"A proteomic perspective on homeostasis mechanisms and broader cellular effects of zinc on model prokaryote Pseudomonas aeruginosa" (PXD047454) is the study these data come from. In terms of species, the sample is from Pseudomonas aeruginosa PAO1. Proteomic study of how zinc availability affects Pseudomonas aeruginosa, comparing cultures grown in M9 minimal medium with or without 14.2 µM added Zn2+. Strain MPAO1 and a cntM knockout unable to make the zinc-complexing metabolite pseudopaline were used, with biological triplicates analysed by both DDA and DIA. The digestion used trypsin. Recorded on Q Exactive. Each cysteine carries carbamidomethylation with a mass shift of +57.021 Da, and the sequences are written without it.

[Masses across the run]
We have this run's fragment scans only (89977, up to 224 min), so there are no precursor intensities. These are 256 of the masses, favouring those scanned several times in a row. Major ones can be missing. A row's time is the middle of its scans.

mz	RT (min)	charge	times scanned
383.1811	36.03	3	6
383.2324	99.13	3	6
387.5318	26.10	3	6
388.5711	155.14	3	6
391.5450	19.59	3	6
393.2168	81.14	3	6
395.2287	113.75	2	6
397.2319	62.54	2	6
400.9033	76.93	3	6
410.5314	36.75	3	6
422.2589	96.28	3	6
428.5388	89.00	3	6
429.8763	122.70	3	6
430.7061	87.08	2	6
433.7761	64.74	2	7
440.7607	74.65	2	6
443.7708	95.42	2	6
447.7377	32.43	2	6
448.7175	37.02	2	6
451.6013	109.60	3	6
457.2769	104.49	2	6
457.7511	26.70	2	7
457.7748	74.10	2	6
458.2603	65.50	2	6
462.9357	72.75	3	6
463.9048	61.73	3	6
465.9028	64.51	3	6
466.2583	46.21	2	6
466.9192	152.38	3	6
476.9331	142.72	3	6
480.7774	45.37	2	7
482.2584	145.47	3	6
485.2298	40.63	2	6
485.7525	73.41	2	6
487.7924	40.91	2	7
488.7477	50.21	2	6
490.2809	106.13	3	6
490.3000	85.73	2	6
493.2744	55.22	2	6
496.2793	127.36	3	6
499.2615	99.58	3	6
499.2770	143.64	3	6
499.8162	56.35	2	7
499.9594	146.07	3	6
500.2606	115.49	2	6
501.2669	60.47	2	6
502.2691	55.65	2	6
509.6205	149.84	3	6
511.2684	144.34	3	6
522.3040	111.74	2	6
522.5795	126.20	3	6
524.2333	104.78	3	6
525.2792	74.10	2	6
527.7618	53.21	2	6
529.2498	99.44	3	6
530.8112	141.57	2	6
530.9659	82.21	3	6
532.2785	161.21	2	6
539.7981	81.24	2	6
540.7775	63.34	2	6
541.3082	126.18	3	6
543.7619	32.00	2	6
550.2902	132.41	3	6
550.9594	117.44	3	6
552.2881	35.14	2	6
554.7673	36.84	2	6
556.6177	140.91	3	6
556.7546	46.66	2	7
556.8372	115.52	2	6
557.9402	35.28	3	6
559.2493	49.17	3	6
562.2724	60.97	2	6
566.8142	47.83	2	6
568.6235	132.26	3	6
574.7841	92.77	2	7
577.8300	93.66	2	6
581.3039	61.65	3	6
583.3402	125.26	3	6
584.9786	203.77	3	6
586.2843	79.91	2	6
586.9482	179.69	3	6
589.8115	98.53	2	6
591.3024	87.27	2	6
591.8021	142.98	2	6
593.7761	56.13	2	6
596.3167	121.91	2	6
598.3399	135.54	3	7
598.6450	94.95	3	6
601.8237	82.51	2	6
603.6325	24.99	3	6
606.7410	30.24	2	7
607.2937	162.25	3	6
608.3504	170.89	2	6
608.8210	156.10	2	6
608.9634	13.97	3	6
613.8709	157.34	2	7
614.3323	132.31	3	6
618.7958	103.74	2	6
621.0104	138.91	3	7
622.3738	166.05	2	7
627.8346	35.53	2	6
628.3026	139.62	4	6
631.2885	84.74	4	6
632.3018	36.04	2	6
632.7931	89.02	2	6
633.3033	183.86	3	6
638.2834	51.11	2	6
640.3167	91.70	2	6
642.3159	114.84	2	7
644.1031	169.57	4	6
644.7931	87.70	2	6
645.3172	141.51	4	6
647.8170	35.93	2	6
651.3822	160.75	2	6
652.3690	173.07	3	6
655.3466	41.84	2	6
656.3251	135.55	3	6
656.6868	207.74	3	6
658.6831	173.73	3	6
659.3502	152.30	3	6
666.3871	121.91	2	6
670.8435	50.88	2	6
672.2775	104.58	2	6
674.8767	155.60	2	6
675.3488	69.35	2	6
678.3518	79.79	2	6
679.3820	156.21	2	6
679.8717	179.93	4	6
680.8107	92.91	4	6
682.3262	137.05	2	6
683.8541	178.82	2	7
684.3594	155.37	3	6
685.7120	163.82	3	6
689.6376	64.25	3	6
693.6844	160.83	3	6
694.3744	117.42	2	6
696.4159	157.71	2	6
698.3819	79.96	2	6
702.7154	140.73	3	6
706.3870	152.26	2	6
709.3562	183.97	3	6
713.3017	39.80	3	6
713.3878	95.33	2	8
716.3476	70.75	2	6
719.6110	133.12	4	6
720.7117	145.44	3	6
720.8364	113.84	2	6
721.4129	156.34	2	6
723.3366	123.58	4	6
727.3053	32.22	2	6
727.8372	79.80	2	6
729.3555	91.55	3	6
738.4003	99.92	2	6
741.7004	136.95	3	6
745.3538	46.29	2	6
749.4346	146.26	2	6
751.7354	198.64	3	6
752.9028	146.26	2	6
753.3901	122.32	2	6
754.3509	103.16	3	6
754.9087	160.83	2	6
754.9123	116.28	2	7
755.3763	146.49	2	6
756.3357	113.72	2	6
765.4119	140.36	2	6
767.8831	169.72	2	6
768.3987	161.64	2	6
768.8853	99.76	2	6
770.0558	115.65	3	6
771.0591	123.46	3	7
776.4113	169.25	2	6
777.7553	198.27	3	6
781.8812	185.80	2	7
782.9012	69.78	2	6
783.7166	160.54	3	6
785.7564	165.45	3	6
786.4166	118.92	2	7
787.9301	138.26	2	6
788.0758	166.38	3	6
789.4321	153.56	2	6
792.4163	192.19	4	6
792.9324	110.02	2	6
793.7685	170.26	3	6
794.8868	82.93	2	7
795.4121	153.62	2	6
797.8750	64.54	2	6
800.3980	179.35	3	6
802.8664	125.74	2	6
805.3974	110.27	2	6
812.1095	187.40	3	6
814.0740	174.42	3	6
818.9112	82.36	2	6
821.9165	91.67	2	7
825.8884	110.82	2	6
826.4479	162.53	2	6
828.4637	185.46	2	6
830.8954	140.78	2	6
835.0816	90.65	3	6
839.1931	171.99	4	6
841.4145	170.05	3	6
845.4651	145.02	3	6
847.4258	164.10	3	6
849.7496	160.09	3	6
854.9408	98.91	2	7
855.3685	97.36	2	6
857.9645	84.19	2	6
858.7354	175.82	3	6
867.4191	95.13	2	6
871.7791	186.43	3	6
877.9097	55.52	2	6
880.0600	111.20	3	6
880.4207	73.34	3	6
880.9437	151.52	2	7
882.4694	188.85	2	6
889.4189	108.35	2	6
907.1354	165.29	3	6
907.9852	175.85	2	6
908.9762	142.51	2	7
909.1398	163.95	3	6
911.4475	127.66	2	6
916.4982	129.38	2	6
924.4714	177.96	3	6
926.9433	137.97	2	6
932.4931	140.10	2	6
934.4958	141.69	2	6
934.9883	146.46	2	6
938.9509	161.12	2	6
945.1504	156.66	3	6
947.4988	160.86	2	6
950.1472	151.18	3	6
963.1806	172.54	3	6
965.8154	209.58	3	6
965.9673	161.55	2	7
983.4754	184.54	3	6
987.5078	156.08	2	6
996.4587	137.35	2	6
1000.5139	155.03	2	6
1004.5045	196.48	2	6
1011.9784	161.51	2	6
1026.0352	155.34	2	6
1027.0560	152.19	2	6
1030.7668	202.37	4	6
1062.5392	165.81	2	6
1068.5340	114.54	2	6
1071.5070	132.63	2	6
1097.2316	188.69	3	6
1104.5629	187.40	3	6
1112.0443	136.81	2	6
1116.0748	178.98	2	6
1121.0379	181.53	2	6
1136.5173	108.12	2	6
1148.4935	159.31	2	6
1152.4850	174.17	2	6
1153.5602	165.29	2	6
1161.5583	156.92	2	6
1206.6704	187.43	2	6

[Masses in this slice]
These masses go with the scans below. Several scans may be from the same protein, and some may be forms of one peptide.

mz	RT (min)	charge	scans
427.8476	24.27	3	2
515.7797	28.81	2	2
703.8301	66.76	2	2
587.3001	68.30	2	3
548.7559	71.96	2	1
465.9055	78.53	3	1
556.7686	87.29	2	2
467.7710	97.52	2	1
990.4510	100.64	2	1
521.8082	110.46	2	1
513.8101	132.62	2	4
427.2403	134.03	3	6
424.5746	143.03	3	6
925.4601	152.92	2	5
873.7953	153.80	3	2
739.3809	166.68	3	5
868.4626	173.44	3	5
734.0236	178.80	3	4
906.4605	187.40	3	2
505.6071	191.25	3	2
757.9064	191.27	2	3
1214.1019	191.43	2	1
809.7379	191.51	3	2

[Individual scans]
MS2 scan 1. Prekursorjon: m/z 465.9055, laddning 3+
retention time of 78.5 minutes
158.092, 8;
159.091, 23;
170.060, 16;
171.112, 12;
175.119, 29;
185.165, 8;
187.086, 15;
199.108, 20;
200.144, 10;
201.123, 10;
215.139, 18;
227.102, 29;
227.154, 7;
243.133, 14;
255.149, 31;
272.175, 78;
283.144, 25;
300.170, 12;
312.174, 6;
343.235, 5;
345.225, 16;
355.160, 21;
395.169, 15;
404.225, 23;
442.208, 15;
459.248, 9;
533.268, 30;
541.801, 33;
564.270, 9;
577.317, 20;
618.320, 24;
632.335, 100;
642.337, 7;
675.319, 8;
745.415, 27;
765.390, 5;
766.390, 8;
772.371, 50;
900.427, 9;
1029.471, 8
Assignments: [(175.119, "y1 +R"), (312.174, "y2 +H"), (459.248, "y3 +F"), (675.319, "y5 +SE"), (772.371, "y6 +P"), (900.427, "y7 +Q"), (1029.471, "y8 +E"), (171.112, "b2 +LG"), (158.092, "y1-NH3"), (442.208, "y7-NH3^2+")]
Proposed peptides: {"LGVPEQPSEFHR": "confident"}
Source protein: Haem-oxygenase-associated N-terminal helices domain-containing protein (PA3519, Q9HY90)

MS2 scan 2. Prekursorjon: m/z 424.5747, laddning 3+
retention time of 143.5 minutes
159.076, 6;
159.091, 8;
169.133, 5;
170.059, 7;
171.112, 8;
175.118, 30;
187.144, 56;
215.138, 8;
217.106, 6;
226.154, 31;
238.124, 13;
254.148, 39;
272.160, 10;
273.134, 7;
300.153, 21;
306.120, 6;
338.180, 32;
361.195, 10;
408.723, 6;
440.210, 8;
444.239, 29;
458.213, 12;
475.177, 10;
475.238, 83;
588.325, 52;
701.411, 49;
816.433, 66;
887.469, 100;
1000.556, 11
Assignments: [(175.118, "y1 +R"), (338.180, "y2 +Y"), (475.238, "y3 +H"), (238.124, "y3^2+"), (588.325, "y4 +I"), (701.411, "y5 +L"), (816.433, "y6 +D"), (408.723, "y6^2+"), (887.469, "y7 +A"), (444.239, "y7^2+"), (1000.556, "y8 +I"), (171.112, "b2 +IG"), (272.160, "b3 +T"), (458.213, "y3-NH3"), (254.148, "b3-H2O"), (159.076, "int(GT)"), (187.144, "int(TI-CO)"), (215.138, "int(TI)"), (300.153, "int(IAD)")]
Proposed peptides: {"IGTIADLIHYR": "confident"}
Source protein: 3,4-dihydroxy-2-butanone 4-phosphate synthase (ribB, Q9HWX4)

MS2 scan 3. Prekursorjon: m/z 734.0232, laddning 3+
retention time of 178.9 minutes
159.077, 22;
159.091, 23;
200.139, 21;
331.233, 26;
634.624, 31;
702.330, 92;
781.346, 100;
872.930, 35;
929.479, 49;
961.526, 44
Assignments: [(331.233, "y3 +IAK"), (961.526, "y8"), (781.346, "b7"), (200.139, "y2-H2O"), (159.077, "int(GT)"), (159.091, "imm(W)")]
Proposed peptides: {"LHGTQDEIDTEEMWALIAK": "possible"}
Source protein: Haem-oxygenase-associated N-terminal helices domain-containing protein (PA3519, Q9HY90), if the peptide is right

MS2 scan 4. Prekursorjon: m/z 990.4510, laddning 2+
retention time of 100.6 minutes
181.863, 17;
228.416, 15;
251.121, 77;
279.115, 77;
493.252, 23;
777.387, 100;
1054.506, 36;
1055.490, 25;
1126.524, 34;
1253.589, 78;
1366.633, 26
Assignments: [(777.387, "y7")]
Proposed peptides: {"NMQPGADFDNLAM(+15.99)AAEIR": "possible"}
Source protein: DNA topoisomerase (topB, A0A3G1DH62), if the peptide is right

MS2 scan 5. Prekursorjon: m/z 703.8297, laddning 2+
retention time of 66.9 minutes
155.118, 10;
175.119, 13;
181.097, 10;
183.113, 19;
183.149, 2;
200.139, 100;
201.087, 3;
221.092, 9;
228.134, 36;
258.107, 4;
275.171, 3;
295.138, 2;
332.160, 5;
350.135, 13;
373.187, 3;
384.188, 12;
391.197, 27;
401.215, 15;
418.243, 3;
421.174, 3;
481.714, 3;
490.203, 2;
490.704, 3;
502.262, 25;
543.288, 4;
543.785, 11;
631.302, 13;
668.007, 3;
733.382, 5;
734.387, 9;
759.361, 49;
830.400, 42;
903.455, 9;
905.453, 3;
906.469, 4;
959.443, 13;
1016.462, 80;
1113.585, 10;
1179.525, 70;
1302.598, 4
Assignments: [(175.119, "y1 +R"), (401.215, "y3 +PE"), (502.262, "y4 +T"), (631.302, "y5 +E"), (759.361, "y7 +GA"), (830.400, "y8 +A"), (959.443, "y9 +E"), (1016.462, "y10 +G"), (1179.525, "y11 +Y"), (228.134, "b2 +NL"), (391.197, "b3 +Y"), (384.188, "y3-NH3"), (373.187, "b3-H2O"), (200.139, "a2"), (201.087, "int(EA)"), (221.092, "int(YG)"), (258.107, "int(GEA)"), (350.135, "int(YGE)"), (421.174, "int(YGEA)")]
Proposed peptides: {"NLYGEAGAETPER": "confident"}
Source protein: Haem-oxygenase-associated N-terminal helices domain-containing protein (PA3519, Q9HY90)

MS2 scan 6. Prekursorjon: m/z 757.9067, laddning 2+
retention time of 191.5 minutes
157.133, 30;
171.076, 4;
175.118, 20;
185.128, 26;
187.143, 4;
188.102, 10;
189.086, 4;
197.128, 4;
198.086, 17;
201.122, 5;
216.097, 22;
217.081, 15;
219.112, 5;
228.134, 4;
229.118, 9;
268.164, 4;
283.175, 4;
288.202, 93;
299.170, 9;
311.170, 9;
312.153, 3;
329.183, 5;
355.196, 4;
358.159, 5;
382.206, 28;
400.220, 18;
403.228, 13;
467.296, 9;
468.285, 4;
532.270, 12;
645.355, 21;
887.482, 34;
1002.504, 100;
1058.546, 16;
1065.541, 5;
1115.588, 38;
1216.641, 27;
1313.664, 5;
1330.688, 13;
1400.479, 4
Assignments: [(175.118, "y1 +R"), (288.202, "y2 +I"), (403.228, "y3 +D"), (532.270, "y4 +E"), (645.355, "y5 +I"), (887.482, "y7 +EL"), (1002.504, "y8 +D"), (1115.588, "y9 +I"), (1216.641, "y10 +T"), (1330.688, "y11 +N"), (185.128, "b2 +AL"), (299.170, "b3 +N"), (400.220, "b4 +T"), (1313.664, "y11-NH3"), (382.206, "b4-H2O"), (157.133, "a2"), (188.102, "int(NT-CO)"), (198.086, "int(NT-H2O)"), (201.122, "int(ID-CO)"), (216.097, "int(NT)"), (228.134, "int(LN)"), (229.118, "int(ID)"), (311.170, "int(LNT-H2O)"), (329.183, "int(LNT)"), (358.159, "int(IDE)")]
Proposed peptides: {"ALNTIDELIEDIR": "confident"}
Source protein: 3,4-dihydroxy-2-butanone 4-phosphate synthase (ribB, Q9HWX4)

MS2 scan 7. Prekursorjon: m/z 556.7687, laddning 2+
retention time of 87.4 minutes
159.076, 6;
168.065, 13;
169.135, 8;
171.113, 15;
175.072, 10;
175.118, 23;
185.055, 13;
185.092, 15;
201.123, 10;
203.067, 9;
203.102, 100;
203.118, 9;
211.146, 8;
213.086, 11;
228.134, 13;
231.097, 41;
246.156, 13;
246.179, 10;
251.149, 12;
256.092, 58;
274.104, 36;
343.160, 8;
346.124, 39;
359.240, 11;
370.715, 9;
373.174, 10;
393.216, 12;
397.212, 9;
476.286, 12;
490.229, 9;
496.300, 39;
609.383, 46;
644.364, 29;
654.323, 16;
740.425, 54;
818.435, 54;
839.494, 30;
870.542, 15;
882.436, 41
Assignments: [(246.179, "y2 +VK"), (393.216, "y3 +M(+15.99)"), (654.323, "y5 +NF"), (882.436, "y7 +DI"), (231.097, "b2 +TE"), (346.124, "b3 +D"), (476.286, "y4-CH4SO"), (818.435, "y7-CH4SO"), (213.086, "b2-H2O"), (203.102, "a2"), (343.160, "int(DIN)"), (490.229, "int(DINF)")]
Proposed peptides: {"TEDINFM(+15.99)VK": "confident"}
Source protein: 3,4-dihydroxy-2-butanone 4-phosphate synthase (ribB, Q9HWX4)
Apparently also in the isolation window: DSAVMLHLAR/2 at m/z 556.80, with y1 175.118, b2 203.067, y2 246.156, b3 274.104, y3 359.240, y4 496.300, y5 609.383, y6 740.425, y7 839.494

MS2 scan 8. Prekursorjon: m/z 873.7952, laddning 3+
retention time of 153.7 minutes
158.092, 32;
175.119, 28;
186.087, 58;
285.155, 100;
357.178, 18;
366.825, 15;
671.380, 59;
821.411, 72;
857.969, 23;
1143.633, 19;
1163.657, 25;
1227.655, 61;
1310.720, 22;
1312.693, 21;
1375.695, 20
Assignments: [(175.119, "y1 +R"), (671.380, "y7"), (1227.655, "y12"), (186.087, "b2 +NA"), (285.155, "b3 +V"), (1163.657, "y12-CH4SO"), (1310.720, "y13-CH4SO"), (1375.695, "b14-NH3"), (158.092, "a2"), (357.178, "int(VAAD)")]
Proposed peptides: {"NAVAADIVSPGHIFPLM(+15.99)AQPGGTLAR": "possible"}
Source protein: 3,4-dihydroxy-2-butanone 4-phosphate synthase (ribB, Q9HWX4), if the peptide is right

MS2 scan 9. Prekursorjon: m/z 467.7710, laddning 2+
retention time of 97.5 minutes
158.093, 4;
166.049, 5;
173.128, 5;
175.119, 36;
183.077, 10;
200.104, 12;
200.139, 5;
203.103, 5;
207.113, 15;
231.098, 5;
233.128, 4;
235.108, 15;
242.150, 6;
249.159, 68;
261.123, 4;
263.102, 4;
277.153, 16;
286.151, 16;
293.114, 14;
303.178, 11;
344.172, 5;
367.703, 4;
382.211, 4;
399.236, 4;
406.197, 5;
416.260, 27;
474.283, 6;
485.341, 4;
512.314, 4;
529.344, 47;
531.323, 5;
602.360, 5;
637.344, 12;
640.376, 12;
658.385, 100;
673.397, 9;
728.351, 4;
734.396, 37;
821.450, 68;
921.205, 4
Assignments: [(175.119, "y1 +R"), (303.178, "y2 +Q"), (416.260, "y3 +L"), (529.344, "y4 +L"), (658.385, "y5 +E"), (821.450, "y6 +Y"), (277.153, "b2 +IY"), (406.197, "b3 +E"), (158.093, "y1-NH3"), (286.151, "y2-NH3"), (399.236, "y3-NH3"), (512.314, "y4-NH3"), (640.376, "y5-H2O"), (249.159, "a2"), (242.150, "int(LQ)"), (293.114, "int(YE)")]
Proposed peptides: {"IYELLQR": "confident"}
Source protein: Haem-oxygenase-associated N-terminal helices domain-containing protein (PA3519, Q9HY90)

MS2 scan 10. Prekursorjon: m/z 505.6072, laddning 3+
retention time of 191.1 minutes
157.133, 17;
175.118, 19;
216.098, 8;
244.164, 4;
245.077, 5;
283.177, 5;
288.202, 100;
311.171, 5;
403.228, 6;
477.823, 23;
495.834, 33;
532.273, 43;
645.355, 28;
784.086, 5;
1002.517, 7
Same neutral mass as scan 6, at another charge and at about the same time. The peaks in common include that scan's y1, y2, y3, y4, y5 and y8.
Assignments: [(175.118, "y1 +R"), (288.202, "y2 +I"), (403.228, "y3 +D"), (532.273, "y4 +E"), (645.355, "y5 +I"), (1002.517, "y8 +DEL"), (157.133, "a2"), (216.098, "int(NT)"), (245.077, "int(DE)")]
Proposed peptides: {"ALNTIDELIEDIR": "confident"}
Source protein: 3,4-dihydroxy-2-butanone 4-phosphate synthase (ribB, Q9HWX4)

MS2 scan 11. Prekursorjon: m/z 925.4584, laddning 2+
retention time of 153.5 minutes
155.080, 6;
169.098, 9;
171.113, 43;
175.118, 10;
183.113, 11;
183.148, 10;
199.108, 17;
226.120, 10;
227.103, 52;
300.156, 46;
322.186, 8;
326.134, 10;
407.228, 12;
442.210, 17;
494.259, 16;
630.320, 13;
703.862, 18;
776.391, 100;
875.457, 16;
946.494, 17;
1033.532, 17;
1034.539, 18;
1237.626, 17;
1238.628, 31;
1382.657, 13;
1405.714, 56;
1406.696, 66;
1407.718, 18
Assignments: [(175.118, "y1 +R"), (322.186, "y2 +F"), (776.391, "y6"), (875.457, "y7 +V"), (946.494, "y8 +A"), (1033.532, "y9 +S"), (1237.626, "y11 +GF"), (1405.714, "y13 +PA"), (226.120, "int(PAG)"), (1034.539, "y9 isotope")]
Proposed peptides: {"FAPEPAGFSAVPVEEFR": "confident"}
Source protein: Haem-oxygenase-associated N-terminal helices domain-containing protein (PA3519, Q9HY90)

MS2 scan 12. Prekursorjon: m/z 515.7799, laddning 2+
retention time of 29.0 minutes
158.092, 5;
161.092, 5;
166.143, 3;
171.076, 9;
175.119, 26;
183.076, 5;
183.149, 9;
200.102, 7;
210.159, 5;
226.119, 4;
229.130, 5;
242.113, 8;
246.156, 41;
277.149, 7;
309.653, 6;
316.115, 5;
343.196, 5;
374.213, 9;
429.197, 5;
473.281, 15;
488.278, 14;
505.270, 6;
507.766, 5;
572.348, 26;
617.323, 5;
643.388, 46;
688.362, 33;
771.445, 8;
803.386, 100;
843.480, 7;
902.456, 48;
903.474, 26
Assignments: [(175.119, "y1 +R"), (246.156, "y2 +A"), (488.278, "y4 +IE"), (617.323, "y5 +E"), (688.362, "y6 +A"), (803.386, "y7 +D"), (902.456, "y8 +V"), (343.196, "b3 +KVD"), (158.092, "y1-NH3"), (229.130, "y2-NH3"), (210.159, "b2-H2O"), (316.115, "int(DAE)"), (429.197, "int(DAEI)")]
Proposed peptides: {"KVDAEIEAR": "confident"}
Source protein: Haem-oxygenase-associated N-terminal helices domain-containing protein (PA3519, Q9HY90)
Apparently also in the isolation window: STAQAVVAQR/2 at m/z 515.78, with y3 374.213, y4 473.281, y5 572.348, y6 643.388, y7 771.445

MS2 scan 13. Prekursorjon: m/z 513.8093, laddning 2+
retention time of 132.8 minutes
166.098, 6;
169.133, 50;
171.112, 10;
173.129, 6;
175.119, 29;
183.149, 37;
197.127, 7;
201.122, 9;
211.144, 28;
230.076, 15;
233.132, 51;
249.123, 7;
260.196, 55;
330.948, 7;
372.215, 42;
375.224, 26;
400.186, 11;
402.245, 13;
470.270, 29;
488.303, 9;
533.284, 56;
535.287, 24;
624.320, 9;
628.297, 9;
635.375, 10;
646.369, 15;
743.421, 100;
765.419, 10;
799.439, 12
Assignments: [(175.119, "y1 +R"), (402.245, "y3 +VQ"), (533.284, "y4 +M"), (646.369, "y5 +L"), (743.421, "y6 +P"), (372.215, "y6^2+"), (171.112, "b2 +LG")]
Proposed peptides: {"LGLPLMVQR": "confident"}
Source protein: 3,4-dihydroxy-2-butanone 4-phosphate synthase (ribB, Q9HWX4)

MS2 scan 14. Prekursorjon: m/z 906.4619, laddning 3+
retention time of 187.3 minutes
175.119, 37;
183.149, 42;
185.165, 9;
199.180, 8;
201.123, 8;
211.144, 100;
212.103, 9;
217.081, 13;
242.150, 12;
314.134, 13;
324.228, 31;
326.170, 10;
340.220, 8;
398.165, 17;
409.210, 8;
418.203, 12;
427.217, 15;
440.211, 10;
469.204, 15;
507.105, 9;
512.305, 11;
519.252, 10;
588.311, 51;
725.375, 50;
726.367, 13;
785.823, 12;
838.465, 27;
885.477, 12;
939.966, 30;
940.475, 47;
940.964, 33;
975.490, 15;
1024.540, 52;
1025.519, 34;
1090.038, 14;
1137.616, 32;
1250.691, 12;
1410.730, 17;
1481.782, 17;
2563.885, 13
Assignments: [(175.119, "y1 +R"), (418.203, "y4 +GAD"), (588.311, "y6 +GL"), (725.375, "y7 +H"), (838.465, "y8 +L"), (1024.540, "y9 +W"), (1137.616, "y10 +I"), (1250.691, "y11 +I"), (1410.730, "y12 +C"), (1481.782, "y13 +A"), (939.966, "y17^2+"), (975.490, "y18^2+ +A"), (217.081, "b2 +SE"), (314.134, "b3 +P"), (427.217, "b4 +L"), (409.210, "b4-H2O"), (183.149, "int(PL-CO)"), (211.144, "int(PL)"), (212.103, "int(PN)"), (242.150, "int(LGA)"), (324.228, "int(PLI)"), (398.165, "int(DAPN)"), (469.204, "int(PNADA)"), (940.475, "y17^2+ isotope")]
Proposed peptides: {"SEPLILDAPNADACIIWLHGLGADR": "confident"}
Source protein: Carboxylesterase (PA3859, Q9HXE7)

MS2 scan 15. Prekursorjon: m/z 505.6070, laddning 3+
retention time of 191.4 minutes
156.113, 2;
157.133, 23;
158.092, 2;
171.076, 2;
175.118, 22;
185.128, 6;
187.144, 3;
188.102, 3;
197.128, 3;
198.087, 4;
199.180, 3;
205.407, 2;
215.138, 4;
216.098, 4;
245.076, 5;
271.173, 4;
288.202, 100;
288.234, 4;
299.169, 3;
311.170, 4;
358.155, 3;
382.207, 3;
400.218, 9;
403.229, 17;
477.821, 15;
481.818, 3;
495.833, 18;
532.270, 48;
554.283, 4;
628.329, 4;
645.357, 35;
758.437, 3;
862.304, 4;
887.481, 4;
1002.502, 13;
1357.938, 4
Same neutral mass as scan 6, in a different charge state and at about the same time. Recurring here: scan 6's b4, y1, y2, y3, y4, y5, y7 and y8.
Assignments: [(175.118, "y1 +R"), (288.202, "y2 +I"), (403.229, "y3 +D"), (532.270, "y4 +E"), (645.357, "y5 +I"), (758.437, "y6 +L"), (887.481, "y7 +E"), (1002.502, "y8 +D"), (185.128, "b2 +AL"), (299.169, "b3 +N"), (400.218, "b4 +T"), (628.329, "b6 +ID"), (158.092, "y1-NH3"), (382.207, "b4-H2O"), (157.133, "a2"), (271.173, "a3"), (187.144, "int(TI-CO)"), (188.102, "int(NT-CO)"), (197.128, "int(TI-H2O)"), (198.087, "int(NT-H2O)"), (215.138, "int(TI)"), (216.098, "int(NT)"), (245.076, "int(DE)")]
Proposed peptides: {"ALNTIDELIEDIR": "confident"}
Source protein: 3,4-dihydroxy-2-butanone 4-phosphate synthase (ribB, Q9HWX4)

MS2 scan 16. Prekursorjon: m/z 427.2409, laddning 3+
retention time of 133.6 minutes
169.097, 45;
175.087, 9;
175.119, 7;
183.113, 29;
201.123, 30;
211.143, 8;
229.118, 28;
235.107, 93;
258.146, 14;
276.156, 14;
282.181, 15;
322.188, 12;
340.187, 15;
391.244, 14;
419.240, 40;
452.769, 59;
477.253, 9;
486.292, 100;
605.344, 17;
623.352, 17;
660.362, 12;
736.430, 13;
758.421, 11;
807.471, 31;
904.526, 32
Assignments: [(276.156, "y2 +EK"), (486.292, "y4 +PL"), (623.352, "y5 +H"), (736.430, "y6 +L"), (807.471, "y7 +A"), (904.526, "y8 +P"), (452.769, "y8^2+"), (229.118, "b2 +ID"), (258.146, "y2-H2O"), (605.344, "y5-H2O"), (201.123, "a2"), (169.097, "int(PA)"), (211.143, "int(PL)"), (282.181, "int(PAL)"), (322.188, "int(ALH)"), (340.187, "int(PLE)"), (419.240, "int(PALH)")]
Proposed peptides: {"IDFPALHPLEK": "confident"}
Source protein: Haem-oxygenase-associated N-terminal helices domain-containing protein (PA3519, Q9HY90)

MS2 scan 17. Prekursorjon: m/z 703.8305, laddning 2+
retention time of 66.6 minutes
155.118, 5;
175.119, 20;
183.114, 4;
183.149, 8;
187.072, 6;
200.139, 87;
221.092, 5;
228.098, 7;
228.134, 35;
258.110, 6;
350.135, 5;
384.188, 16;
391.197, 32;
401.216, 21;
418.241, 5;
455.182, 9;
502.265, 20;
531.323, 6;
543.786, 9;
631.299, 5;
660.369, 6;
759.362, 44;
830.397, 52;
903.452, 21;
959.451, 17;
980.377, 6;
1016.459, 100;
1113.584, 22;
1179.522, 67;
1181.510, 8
Same precursor as scan 5 and at about the same time. The peaks in common include that scan's y3, y4, y5, y7, y8, y9, y10 and y11.
Assignments: [(175.119, "y1 +R"), (401.216, "y3 +PE"), (502.265, "y4 +T"), (631.299, "y5 +E"), (759.362, "y7 +GA"), (830.397, "y8 +A"), (959.451, "y9 +E"), (1016.459, "y10 +G"), (1179.522, "y11 +Y"), (228.134, "b2 +NL"), (391.197, "b3 +Y"), (384.188, "y3-NH3"), (200.139, "a2"), (187.072, "int(GE)"), (221.092, "int(YG)"), (258.110, "int(GEA)"), (350.135, "int(YGE)")]
Proposed peptides: {"NLYGEAGAETPER": "confident"}
Source protein: Haem-oxygenase-associated N-terminal helices domain-containing protein (PA3519, Q9HY90)

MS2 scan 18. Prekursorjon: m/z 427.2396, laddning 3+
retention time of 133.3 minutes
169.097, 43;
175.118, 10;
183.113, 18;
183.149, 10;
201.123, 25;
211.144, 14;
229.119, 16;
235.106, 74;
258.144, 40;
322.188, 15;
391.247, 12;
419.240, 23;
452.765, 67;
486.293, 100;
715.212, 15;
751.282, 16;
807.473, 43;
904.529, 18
The same precursor as scan 16 and at about the same time. Recurring here: scan 16's b2, y4, y7, y8 and y8^2+.
Assignments: [(486.293, "y4"), (807.473, "y7 +ALH"), (904.529, "y8 +P"), (452.765, "y8^2+"), (229.119, "b2 +ID"), (258.144, "y2-H2O"), (201.123, "a2"), (169.097, "int(PA)"), (183.149, "int(PL-CO)"), (211.144, "int(PL)"), (322.188, "int(ALH)"), (419.240, "int(PALH)")]
Proposed peptides: {"IDFPALHPLEK": "probable"}
Source protein: Haem-oxygenase-associated N-terminal helices domain-containing protein (PA3519, Q9HY90)

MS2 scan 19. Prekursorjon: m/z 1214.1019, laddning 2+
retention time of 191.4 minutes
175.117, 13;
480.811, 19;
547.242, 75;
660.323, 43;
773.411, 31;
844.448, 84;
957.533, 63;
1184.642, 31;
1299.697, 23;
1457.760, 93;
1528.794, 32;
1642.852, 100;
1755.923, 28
Assignments: [(175.117, "y1 +R"), (547.242, "y4 +DEQ"), (660.323, "y5 +I"), (773.411, "y6 +L"), (844.448, "y7 +A"), (957.533, "y8 +I"), (1184.642, "y10 +QV"), (1299.697, "y11 +D"), (1457.760, "y13 +SA"), (1528.794, "y14 +A"), (1642.852, "y15 +N"), (1755.923, "y16 +L")]
Proposed peptides: {"AIDEDQLNASADQVIALIDEQR": "possible", "AIDEDQLNASADQVIALLDEQR": "possible"}
Leucine and isoleucine cannot be told apart here.
Source protein: Carboxylesterase (PA3859, Q9HXE7)

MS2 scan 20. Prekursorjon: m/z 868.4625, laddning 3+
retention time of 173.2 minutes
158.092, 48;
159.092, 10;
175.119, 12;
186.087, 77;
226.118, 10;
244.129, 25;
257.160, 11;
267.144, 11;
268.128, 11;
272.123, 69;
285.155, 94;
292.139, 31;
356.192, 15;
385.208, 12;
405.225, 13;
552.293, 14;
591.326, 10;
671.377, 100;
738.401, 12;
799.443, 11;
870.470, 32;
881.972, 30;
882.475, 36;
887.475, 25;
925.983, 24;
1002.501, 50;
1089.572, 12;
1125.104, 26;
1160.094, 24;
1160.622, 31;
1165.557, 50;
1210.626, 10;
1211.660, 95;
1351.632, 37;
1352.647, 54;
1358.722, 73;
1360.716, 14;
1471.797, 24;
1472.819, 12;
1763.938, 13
Assignments: [(175.119, "y1 +R"), (671.377, "y7"), (799.443, "y8 +Q"), (870.470, "y9 +A"), (1211.660, "y12 +PLM"), (1358.722, "y13 +F"), (1471.797, "y14 +I"), (881.972, "y17^2+ +PGH"), (186.087, "b2 +NA"), (285.155, "b3 +V"), (356.192, "b4 +A"), (267.144, "b3-H2O"), (268.128, "b3-NH3"), (158.092, "a2"), (257.160, "a3"), (226.118, "int(QP)"), (292.139, "int(PGH)"), (405.225, "int(PGHI)"), (552.293, "int(PGHIF)"), (882.475, "y17^2+ isotope")]
Proposed peptides: {"NAVAADIVSPGHIFPLMAQPGGTLAR": "probable"}
Source protein: 3,4-dihydroxy-2-butanone 4-phosphate synthase (ribB, Q9HWX4)

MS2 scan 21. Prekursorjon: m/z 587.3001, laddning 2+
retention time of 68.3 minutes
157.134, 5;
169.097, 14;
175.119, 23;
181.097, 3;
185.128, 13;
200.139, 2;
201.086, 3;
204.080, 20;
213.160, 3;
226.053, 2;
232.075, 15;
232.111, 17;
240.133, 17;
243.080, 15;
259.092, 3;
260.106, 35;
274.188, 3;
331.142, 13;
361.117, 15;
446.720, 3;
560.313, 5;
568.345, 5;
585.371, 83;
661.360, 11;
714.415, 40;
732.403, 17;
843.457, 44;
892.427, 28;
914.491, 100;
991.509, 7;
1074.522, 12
Assignments: [(175.119, "y1 +R"), (274.188, "y2 +V"), (585.371, "y5 +PTL"), (714.415, "y6 +E"), (843.457, "y7 +E"), (914.491, "y8 +A"), (1074.522, "y9 +C"), (260.106, "b2 +VC"), (331.142, "b3 +A"), (568.345, "y5-NH3"), (232.111, "a2"), (201.086, "int(AE)"), (204.080, "int(CA-CO)"), (213.160, "int(LV)"), (232.075, "int(CA)"), (259.092, "int(EE)"), (361.117, "int(CAE)")]
Proposed peptides: {"VCAEEPTLVR": "confident"}
Source protein: 3,4-dihydroxy-2-butanone 4-phosphate synthase (ribB, Q9HWX4)

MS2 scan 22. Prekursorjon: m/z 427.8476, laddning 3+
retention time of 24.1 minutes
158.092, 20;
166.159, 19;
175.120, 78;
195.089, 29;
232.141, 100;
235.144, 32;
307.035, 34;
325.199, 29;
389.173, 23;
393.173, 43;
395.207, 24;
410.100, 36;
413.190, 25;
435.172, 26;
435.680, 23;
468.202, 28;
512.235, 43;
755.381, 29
Assignments: none made
Proposed peptides: no confident match

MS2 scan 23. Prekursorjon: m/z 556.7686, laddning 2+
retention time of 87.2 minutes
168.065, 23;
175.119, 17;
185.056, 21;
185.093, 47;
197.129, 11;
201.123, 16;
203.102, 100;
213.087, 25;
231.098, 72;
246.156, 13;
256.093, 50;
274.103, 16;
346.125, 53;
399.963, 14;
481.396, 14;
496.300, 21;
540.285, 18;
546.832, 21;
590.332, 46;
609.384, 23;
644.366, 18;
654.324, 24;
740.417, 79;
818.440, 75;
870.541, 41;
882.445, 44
The same precursor as scan 7 and at about the same time. Recurring here: scan 7's b2, b3, y5 and y7.
Assignments: [(540.285, "y4"), (654.324, "y5 +N"), (882.445, "y7 +DI"), (231.098, "b2 +TE"), (346.125, "b3 +D"), (590.332, "y5-CH4SO"), (818.440, "y7-CH4SO"), (213.087, "b2-H2O"), (203.102, "a2")]
Proposed peptides: {"TEDINFM(+15.99)VK": "confident"}
Source protein: 3,4-dihydroxy-2-butanone 4-phosphate synthase (ribB, Q9HWX4)

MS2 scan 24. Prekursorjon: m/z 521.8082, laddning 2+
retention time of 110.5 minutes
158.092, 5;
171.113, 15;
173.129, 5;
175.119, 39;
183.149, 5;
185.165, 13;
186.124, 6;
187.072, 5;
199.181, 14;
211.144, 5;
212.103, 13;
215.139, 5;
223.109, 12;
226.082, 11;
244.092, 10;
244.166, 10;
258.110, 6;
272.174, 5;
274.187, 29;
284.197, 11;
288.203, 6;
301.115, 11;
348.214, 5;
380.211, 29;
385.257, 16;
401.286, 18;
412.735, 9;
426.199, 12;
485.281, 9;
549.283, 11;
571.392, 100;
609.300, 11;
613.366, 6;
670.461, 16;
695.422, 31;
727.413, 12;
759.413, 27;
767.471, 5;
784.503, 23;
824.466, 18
Assignments: [(175.119, "y1 +R"), (288.203, "y2 +L"), (401.286, "y3 +L"), (571.392, "y5 +GI"), (670.461, "y6 +V"), (784.503, "y7 +N"), (258.110, "b3 +AGE"), (158.092, "y1-NH3"), (767.471, "y7-NH3"), (284.197, "int(GIL)"), (301.115, "int(GEN)")]
Proposed peptides: {"AGENVGILLR with an M+1 precursor": "probable", "LGLPLM(+15.99)VQR": "unlikely"}
Different peptides fit this precursor.
Source protein: Elongation factor Tu (tufA, P09591)

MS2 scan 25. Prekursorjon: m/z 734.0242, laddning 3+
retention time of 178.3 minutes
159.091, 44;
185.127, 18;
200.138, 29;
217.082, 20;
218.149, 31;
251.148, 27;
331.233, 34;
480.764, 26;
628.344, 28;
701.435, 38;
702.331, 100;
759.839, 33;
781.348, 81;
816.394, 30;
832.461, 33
Assignments: [(218.149, "y2 +AK"), (331.233, "y3 +I"), (701.435, "y6 +WAL"), (832.461, "y7 +M"), (251.148, "b2 +LH"), (781.348, "b7"), (200.138, "y2-H2O"), (185.127, "int(AL)"), (217.082, "int(DT)"), (159.091, "imm(W)")]
Proposed peptides: {"LHGTQDEIDTEEMWALIAK": "probable"}
Source protein: Haem-oxygenase-associated N-terminal helices domain-containing protein (PA3519, Q9HY90)

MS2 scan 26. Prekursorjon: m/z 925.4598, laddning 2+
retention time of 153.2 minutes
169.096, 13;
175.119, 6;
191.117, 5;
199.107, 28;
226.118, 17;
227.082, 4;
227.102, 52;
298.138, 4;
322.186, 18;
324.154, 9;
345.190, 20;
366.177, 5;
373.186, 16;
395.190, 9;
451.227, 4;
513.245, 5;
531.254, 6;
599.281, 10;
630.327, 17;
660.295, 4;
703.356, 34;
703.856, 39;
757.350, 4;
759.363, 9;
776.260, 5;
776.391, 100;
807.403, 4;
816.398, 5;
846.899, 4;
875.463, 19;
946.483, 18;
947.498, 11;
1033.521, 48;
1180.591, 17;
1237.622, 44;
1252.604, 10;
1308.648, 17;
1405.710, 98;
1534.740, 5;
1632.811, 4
The same precursor as scan 11 and at about the same time. The peaks in common include scan 11's y1, y2, y6, y7, y8, y9, y11 and y13.
Assignments: [(175.119, "y1 +R"), (322.186, "y2 +F"), (451.227, "y3 +E"), (776.391, "y6 +PVE"), (875.463, "y7 +V"), (946.483, "y8 +A"), (1033.521, "y9 +S"), (1180.591, "y10 +F"), (1237.622, "y11 +G"), (1308.648, "y12 +A"), (1405.710, "y13 +P"), (703.356, "y13^2+"), (1534.740, "y14 +E"), (816.398, "y15^2+ +P"), (759.363, "y6-NH3"), (807.403, "y15-H2O^2+"), (1252.604, "b13-H2O"), (191.117, "a2"), (169.096, "int(AP)"), (199.107, "int(PE-CO)"), (226.118, "int(PAG)"), (227.102, "int(PE)"), (298.138, "int(APE)"), (324.154, "int(PEP)"), (373.186, "int(PAGF)"), (395.190, "int(APEP)"), (531.254, "int(PAGFSA)"), (599.281, "int(PEPAGF)"), (703.856, "y13^2+ isotope")]
Proposed peptides: {"FAPEPAGFSAVPVEEFR": "confident"}
Source protein: Haem-oxygenase-associated N-terminal helices domain-containing protein (PA3519, Q9HY90)

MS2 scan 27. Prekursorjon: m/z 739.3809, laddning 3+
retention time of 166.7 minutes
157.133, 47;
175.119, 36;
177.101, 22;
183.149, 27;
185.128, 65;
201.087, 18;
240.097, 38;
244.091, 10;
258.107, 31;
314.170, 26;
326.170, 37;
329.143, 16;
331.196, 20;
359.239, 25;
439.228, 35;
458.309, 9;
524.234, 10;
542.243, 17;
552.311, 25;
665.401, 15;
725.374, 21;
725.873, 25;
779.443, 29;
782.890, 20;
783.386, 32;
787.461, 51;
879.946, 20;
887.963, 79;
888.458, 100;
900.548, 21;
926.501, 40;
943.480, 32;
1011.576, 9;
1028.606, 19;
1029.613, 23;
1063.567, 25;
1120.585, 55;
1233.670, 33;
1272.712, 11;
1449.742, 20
Assignments: [(175.119, "y1 +R"), (439.228, "y3 +TY"), (552.311, "y4 +I"), (665.401, "y5 +L"), (779.443, "y6 +N"), (926.501, "y7 +F"), (1063.567, "y8 +H"), (1120.585, "y9 +G"), (1233.670, "y10 +L"), (1449.742, "y12 +SE"), (725.374, "y12^2+"), (782.890, "y13^2+ +D"), (887.963, "y15^2+ +PL"), (185.128, "b2 +IA"), (314.170, "b3 +E"), (943.480, "y16-NH3^2+"), (157.133, "a2"), (201.087, "int(AE)"), (240.097, "int(EQ-H2O)"), (258.107, "int(EQ)"), (326.170, "int(PLD)"), (329.143, "int(AEQ)"), (542.243, "int(PLDSE)"), (725.873, "y12^2+ isotope"), (783.386, "y13^2+ isotope"), (888.458, "y15^2+ isotope")]
Proposed peptides: {"IAEQPLDSELGHFNLITYR": "confident"}
Source protein: 3,4-dihydroxy-2-butanone 4-phosphate synthase (ribB, Q9HWX4)

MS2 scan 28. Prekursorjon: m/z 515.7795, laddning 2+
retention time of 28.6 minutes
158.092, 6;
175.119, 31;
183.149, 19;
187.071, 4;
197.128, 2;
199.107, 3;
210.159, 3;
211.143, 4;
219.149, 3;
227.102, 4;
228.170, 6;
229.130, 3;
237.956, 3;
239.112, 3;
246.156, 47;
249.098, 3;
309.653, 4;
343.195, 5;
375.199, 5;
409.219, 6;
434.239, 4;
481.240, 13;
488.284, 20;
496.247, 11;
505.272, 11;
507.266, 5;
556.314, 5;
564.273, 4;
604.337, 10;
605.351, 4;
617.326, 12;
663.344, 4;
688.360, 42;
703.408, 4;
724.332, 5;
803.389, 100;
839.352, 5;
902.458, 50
The same precursor as scan 12 and at about the same time. Shared peaks include that scan's b3, y1, y2, y4, y5, y6, y7 and y8.
Assignments: [(175.119, "y1 +R"), (246.156, "y2 +A"), (375.199, "y3 +E"), (488.284, "y4 +I"), (617.326, "y5 +E"), (688.360, "y6 +A"), (803.389, "y7 +D"), (902.458, "y8 +V"), (228.170, "b2 +KV"), (343.195, "b3 +D"), (158.092, "y1-NH3"), (229.130, "y2-NH3"), (210.159, "b2-H2O"), (211.143, "b2-NH3"), (199.107, "b4-NH3^2+"), (507.266, "precursor-NH3^2+"), (187.071, "int(DA)")]
Proposed peptides: {"KVDAEIEAR": "confident"}
Source protein: Haem-oxygenase-associated N-terminal helices domain-containing protein (PA3519, Q9HY90)

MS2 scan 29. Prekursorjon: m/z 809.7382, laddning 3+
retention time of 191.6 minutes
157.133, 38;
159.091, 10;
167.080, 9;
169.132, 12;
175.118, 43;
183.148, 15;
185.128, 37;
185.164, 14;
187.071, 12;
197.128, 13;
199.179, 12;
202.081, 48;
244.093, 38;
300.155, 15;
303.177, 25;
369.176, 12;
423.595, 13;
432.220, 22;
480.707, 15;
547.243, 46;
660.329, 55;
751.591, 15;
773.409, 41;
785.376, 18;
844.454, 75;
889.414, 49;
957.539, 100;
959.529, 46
Assignments: [(175.118, "y1 +R"), (303.177, "y2 +Q"), (432.220, "y3 +E"), (547.243, "y4 +D"), (660.329, "y5 +I"), (773.409, "y6 +L"), (844.454, "y7 +A"), (957.539, "y8 +I"), (185.128, "b2 +AI"), (300.155, "b3 +D"), (785.376, "b7"), (157.133, "a2"), (187.071, "int(AD)"), (244.093, "int(DQ)")]
Proposed peptides: {"AIDEDQLNASADQVIALIDEQR": "possible", "AIDEDQLNASADQVIALLDEQR": "possible"}
Leucine and isoleucine cannot be told apart here.
Source protein: Carboxylesterase (PA3859, Q9HXE7)

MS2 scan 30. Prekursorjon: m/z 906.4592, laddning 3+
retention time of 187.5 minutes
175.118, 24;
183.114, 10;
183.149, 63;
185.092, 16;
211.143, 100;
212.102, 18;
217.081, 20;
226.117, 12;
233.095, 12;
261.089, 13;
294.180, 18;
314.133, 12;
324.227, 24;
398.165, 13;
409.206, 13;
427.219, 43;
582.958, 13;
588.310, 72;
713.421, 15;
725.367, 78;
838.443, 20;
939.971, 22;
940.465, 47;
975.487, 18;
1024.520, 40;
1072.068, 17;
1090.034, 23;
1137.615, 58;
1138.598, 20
The same precursor as scan 14 and at about the same time. Shared peaks include that scan's b4, y1, y6, y7, y9, y10, y17^2+ and y18^2+.
Assignments: [(175.118, "y1 +R"), (588.310, "y6"), (725.367, "y7 +H"), (838.443, "y8 +L"), (1024.520, "y9 +W"), (1137.615, "y10 +I"), (939.971, "y17^2+"), (975.487, "y18^2+ +A"), (217.081, "b2 +SE"), (314.133, "b3 +P"), (427.219, "b4 +L"), (409.206, "b4-H2O"), (183.149, "int(PL-CO)"), (211.143, "int(PL)"), (212.102, "int(PN)"), (324.227, "int(PLI)"), (398.165, "int(DAPN)"), (940.465, "y17^2+ isotope")]
Proposed peptides: {"SEPLILDAPNADACIIWLHGLGADR": "probable"}
Source protein: Carboxylesterase (PA3859, Q9HXE7)

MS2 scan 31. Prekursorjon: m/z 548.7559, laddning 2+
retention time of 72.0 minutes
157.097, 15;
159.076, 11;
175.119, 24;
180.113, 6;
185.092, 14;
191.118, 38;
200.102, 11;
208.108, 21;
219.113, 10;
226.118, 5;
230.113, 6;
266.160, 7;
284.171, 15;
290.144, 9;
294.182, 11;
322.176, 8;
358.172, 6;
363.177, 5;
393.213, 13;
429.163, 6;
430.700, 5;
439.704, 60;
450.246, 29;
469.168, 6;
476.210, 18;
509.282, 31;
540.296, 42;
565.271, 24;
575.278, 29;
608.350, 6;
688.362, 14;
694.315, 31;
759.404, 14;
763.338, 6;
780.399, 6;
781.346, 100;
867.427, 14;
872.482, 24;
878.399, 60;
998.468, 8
Assignments: [(175.119, "y1 +R"), (450.246, "y3 +FQ"), (565.271, "y4 +D"), (694.315, "y5 +E"), (781.346, "y6 +S"), (878.399, "y7 +P"), (439.704, "y7^2+"), (219.113, "b2 +FA"), (763.338, "y6-H2O"), (430.700, "y7-H2O^2+"), (191.118, "a2"), (157.097, "int(PS-CO)"), (185.092, "int(PS)"), (429.163, "int(PSED)")]
Proposed peptides: {"FAPSEDFQR": "confident"}
Source protein: Haem-oxygenase-associated N-terminal helices domain-containing protein (PA3519, Q9HY90)
Apparently also in the isolation window: DGISAAQMSGDVPQHK/3 at m/z 547.59, with y2 284.171, y4 509.282, y5 608.350, y7 780.399, y8 867.427, y9 998.468

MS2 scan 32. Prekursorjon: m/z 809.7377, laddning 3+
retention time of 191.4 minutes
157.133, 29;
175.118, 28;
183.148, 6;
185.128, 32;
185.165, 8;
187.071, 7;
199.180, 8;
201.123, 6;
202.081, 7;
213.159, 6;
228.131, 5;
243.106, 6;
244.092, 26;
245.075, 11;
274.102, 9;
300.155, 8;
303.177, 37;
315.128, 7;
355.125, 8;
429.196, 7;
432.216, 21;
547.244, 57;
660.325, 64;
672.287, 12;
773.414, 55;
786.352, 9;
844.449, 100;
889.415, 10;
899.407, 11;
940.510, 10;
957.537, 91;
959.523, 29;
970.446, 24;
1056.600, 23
Assignments: [(175.118, "y1 +R"), (303.177, "y2 +Q"), (432.216, "y3 +E"), (547.244, "y4 +D"), (660.325, "y5 +I"), (773.414, "y6 +L"), (844.449, "y7 +A"), (957.537, "y8 +I"), (1056.600, "y9 +V"), (185.128, "b2 +AI"), (300.155, "b3 +D"), (429.196, "b4 +E"), (672.287, "b6 +DQ"), (899.407, "b8 +LN"), (970.446, "b9 +A"), (940.510, "y8-NH3"), (157.133, "a2"), (185.165, "int(VI-CO)"), (187.071, "int(AD)"), (213.159, "int(VI)"), (228.131, "int(LN)"), (244.092, "int(DQ)"), (245.075, "int(DE)"), (274.102, "int(SAD)"), (315.128, "int(ADQ)")]
Proposed peptides: {"AIDEDQLNASADQVIALIDEQR": "possible", "AIDEDQLNASADQVIALLDEQR": "possible"}
Leucine and isoleucine cannot be told apart here.
Source protein: Carboxylesterase (PA3859, Q9HXE7)

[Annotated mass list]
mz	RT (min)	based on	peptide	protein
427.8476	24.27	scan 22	no label	-
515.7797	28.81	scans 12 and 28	KVDAEIEAR	Haem-oxygenase-associated N-terminal helices domain-containing protein (Q9HY90)
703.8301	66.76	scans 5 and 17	NLYGEAGAETPER	Haem-oxygenase-associated N-terminal helices domain-containing protein (Q9HY90)
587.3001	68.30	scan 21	VCAEEPTLVR	ribB
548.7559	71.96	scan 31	FAPSEDFQR	Haem-oxygenase-associated N-terminal helices domain-containing protein (Q9HY90)
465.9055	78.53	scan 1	LGVPEQPSEFHR	Haem-oxygenase-associated N-terminal helices domain-containing protein (Q9HY90)
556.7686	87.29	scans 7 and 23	TEDINFM(+15.99)VK	ribB
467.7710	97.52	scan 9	IYELLQR	Haem-oxygenase-associated N-terminal helices domain-containing protein (Q9HY90)
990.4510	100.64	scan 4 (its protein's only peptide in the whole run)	NMQPGADFDNLAM(+15.99)AAEIR (only a guess)	topB, if the peptide is right (rests on one peptide)
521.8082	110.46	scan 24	AGENVGILLR with an M+1 precursor	tufA
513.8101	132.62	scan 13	LGLPLMVQR	ribB
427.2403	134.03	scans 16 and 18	IDFPALHPLEK	Haem-oxygenase-associated N-terminal helices domain-containing protein (Q9HY90)
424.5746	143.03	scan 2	IGTIADLIHYR	ribB
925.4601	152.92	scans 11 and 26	FAPEPAGFSAVPVEEFR	Haem-oxygenase-associated N-terminal helices domain-containing protein (Q9HY90)
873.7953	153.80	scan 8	NAVAADIVSPGHIFPLM(+15.99)AQPGGTLAR (uncertain)	ribB, if the peptide is right
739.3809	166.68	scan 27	IAEQPLDSELGHFNLITYR	ribB
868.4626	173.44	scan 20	NAVAADIVSPGHIFPLMAQPGGTLAR	ribB
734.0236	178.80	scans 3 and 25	LHGTQDEIDTEEMWALIAK	Haem-oxygenase-associated N-terminal helices domain-containing protein (Q9HY90)
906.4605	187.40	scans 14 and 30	SEPLILDAPNADACIIWLHGLGADR	Carboxylesterase (Q9HXE7)
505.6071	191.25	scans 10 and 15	ALNTIDELIEDIR	ribB
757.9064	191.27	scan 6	ALNTIDELIEDIR	ribB
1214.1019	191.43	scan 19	AIDEDQLNASADQVIALIDEQR (I or L uncertain)	Carboxylesterase (Q9HXE7)
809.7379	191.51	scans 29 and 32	AIDEDQLNASADQVIALIDEQR (I or L uncertain)	Carboxylesterase (Q9HXE7)

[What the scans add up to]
- Scans 1, 5, 9, 11, 12, 16, 17, 18, 25, 26, 28 and 31: 8 peptides of Haem-oxygenase-associated N-terminal helices domain-containing protein (PA3519, Q9HY90). These scans cover residues 106-122, 124-132, 190-202, 221-231 and 267-313 of its 345 residues. Scan 3 may belong here too.
- Scans 2, 6, 7, 10, 13, 15, 20, 21, 23 and 27: 7 peptides of 3,4-dihydroxy-2-butanone 4-phosphate synthase (ribB, Q9HWX4). These scans cover residues 2-14, 42-50, 68-76, 115-140, 189-199, 209-227 and 243-252 of its 365 residues. Scan 8 may belong here too.
- Scans 14, 19, 29, 30 and 32: 2 peptides of Carboxylesterase (PA3859, Q9HXE7). These scans cover residues 2-26 and 77-98 of its 215 residues.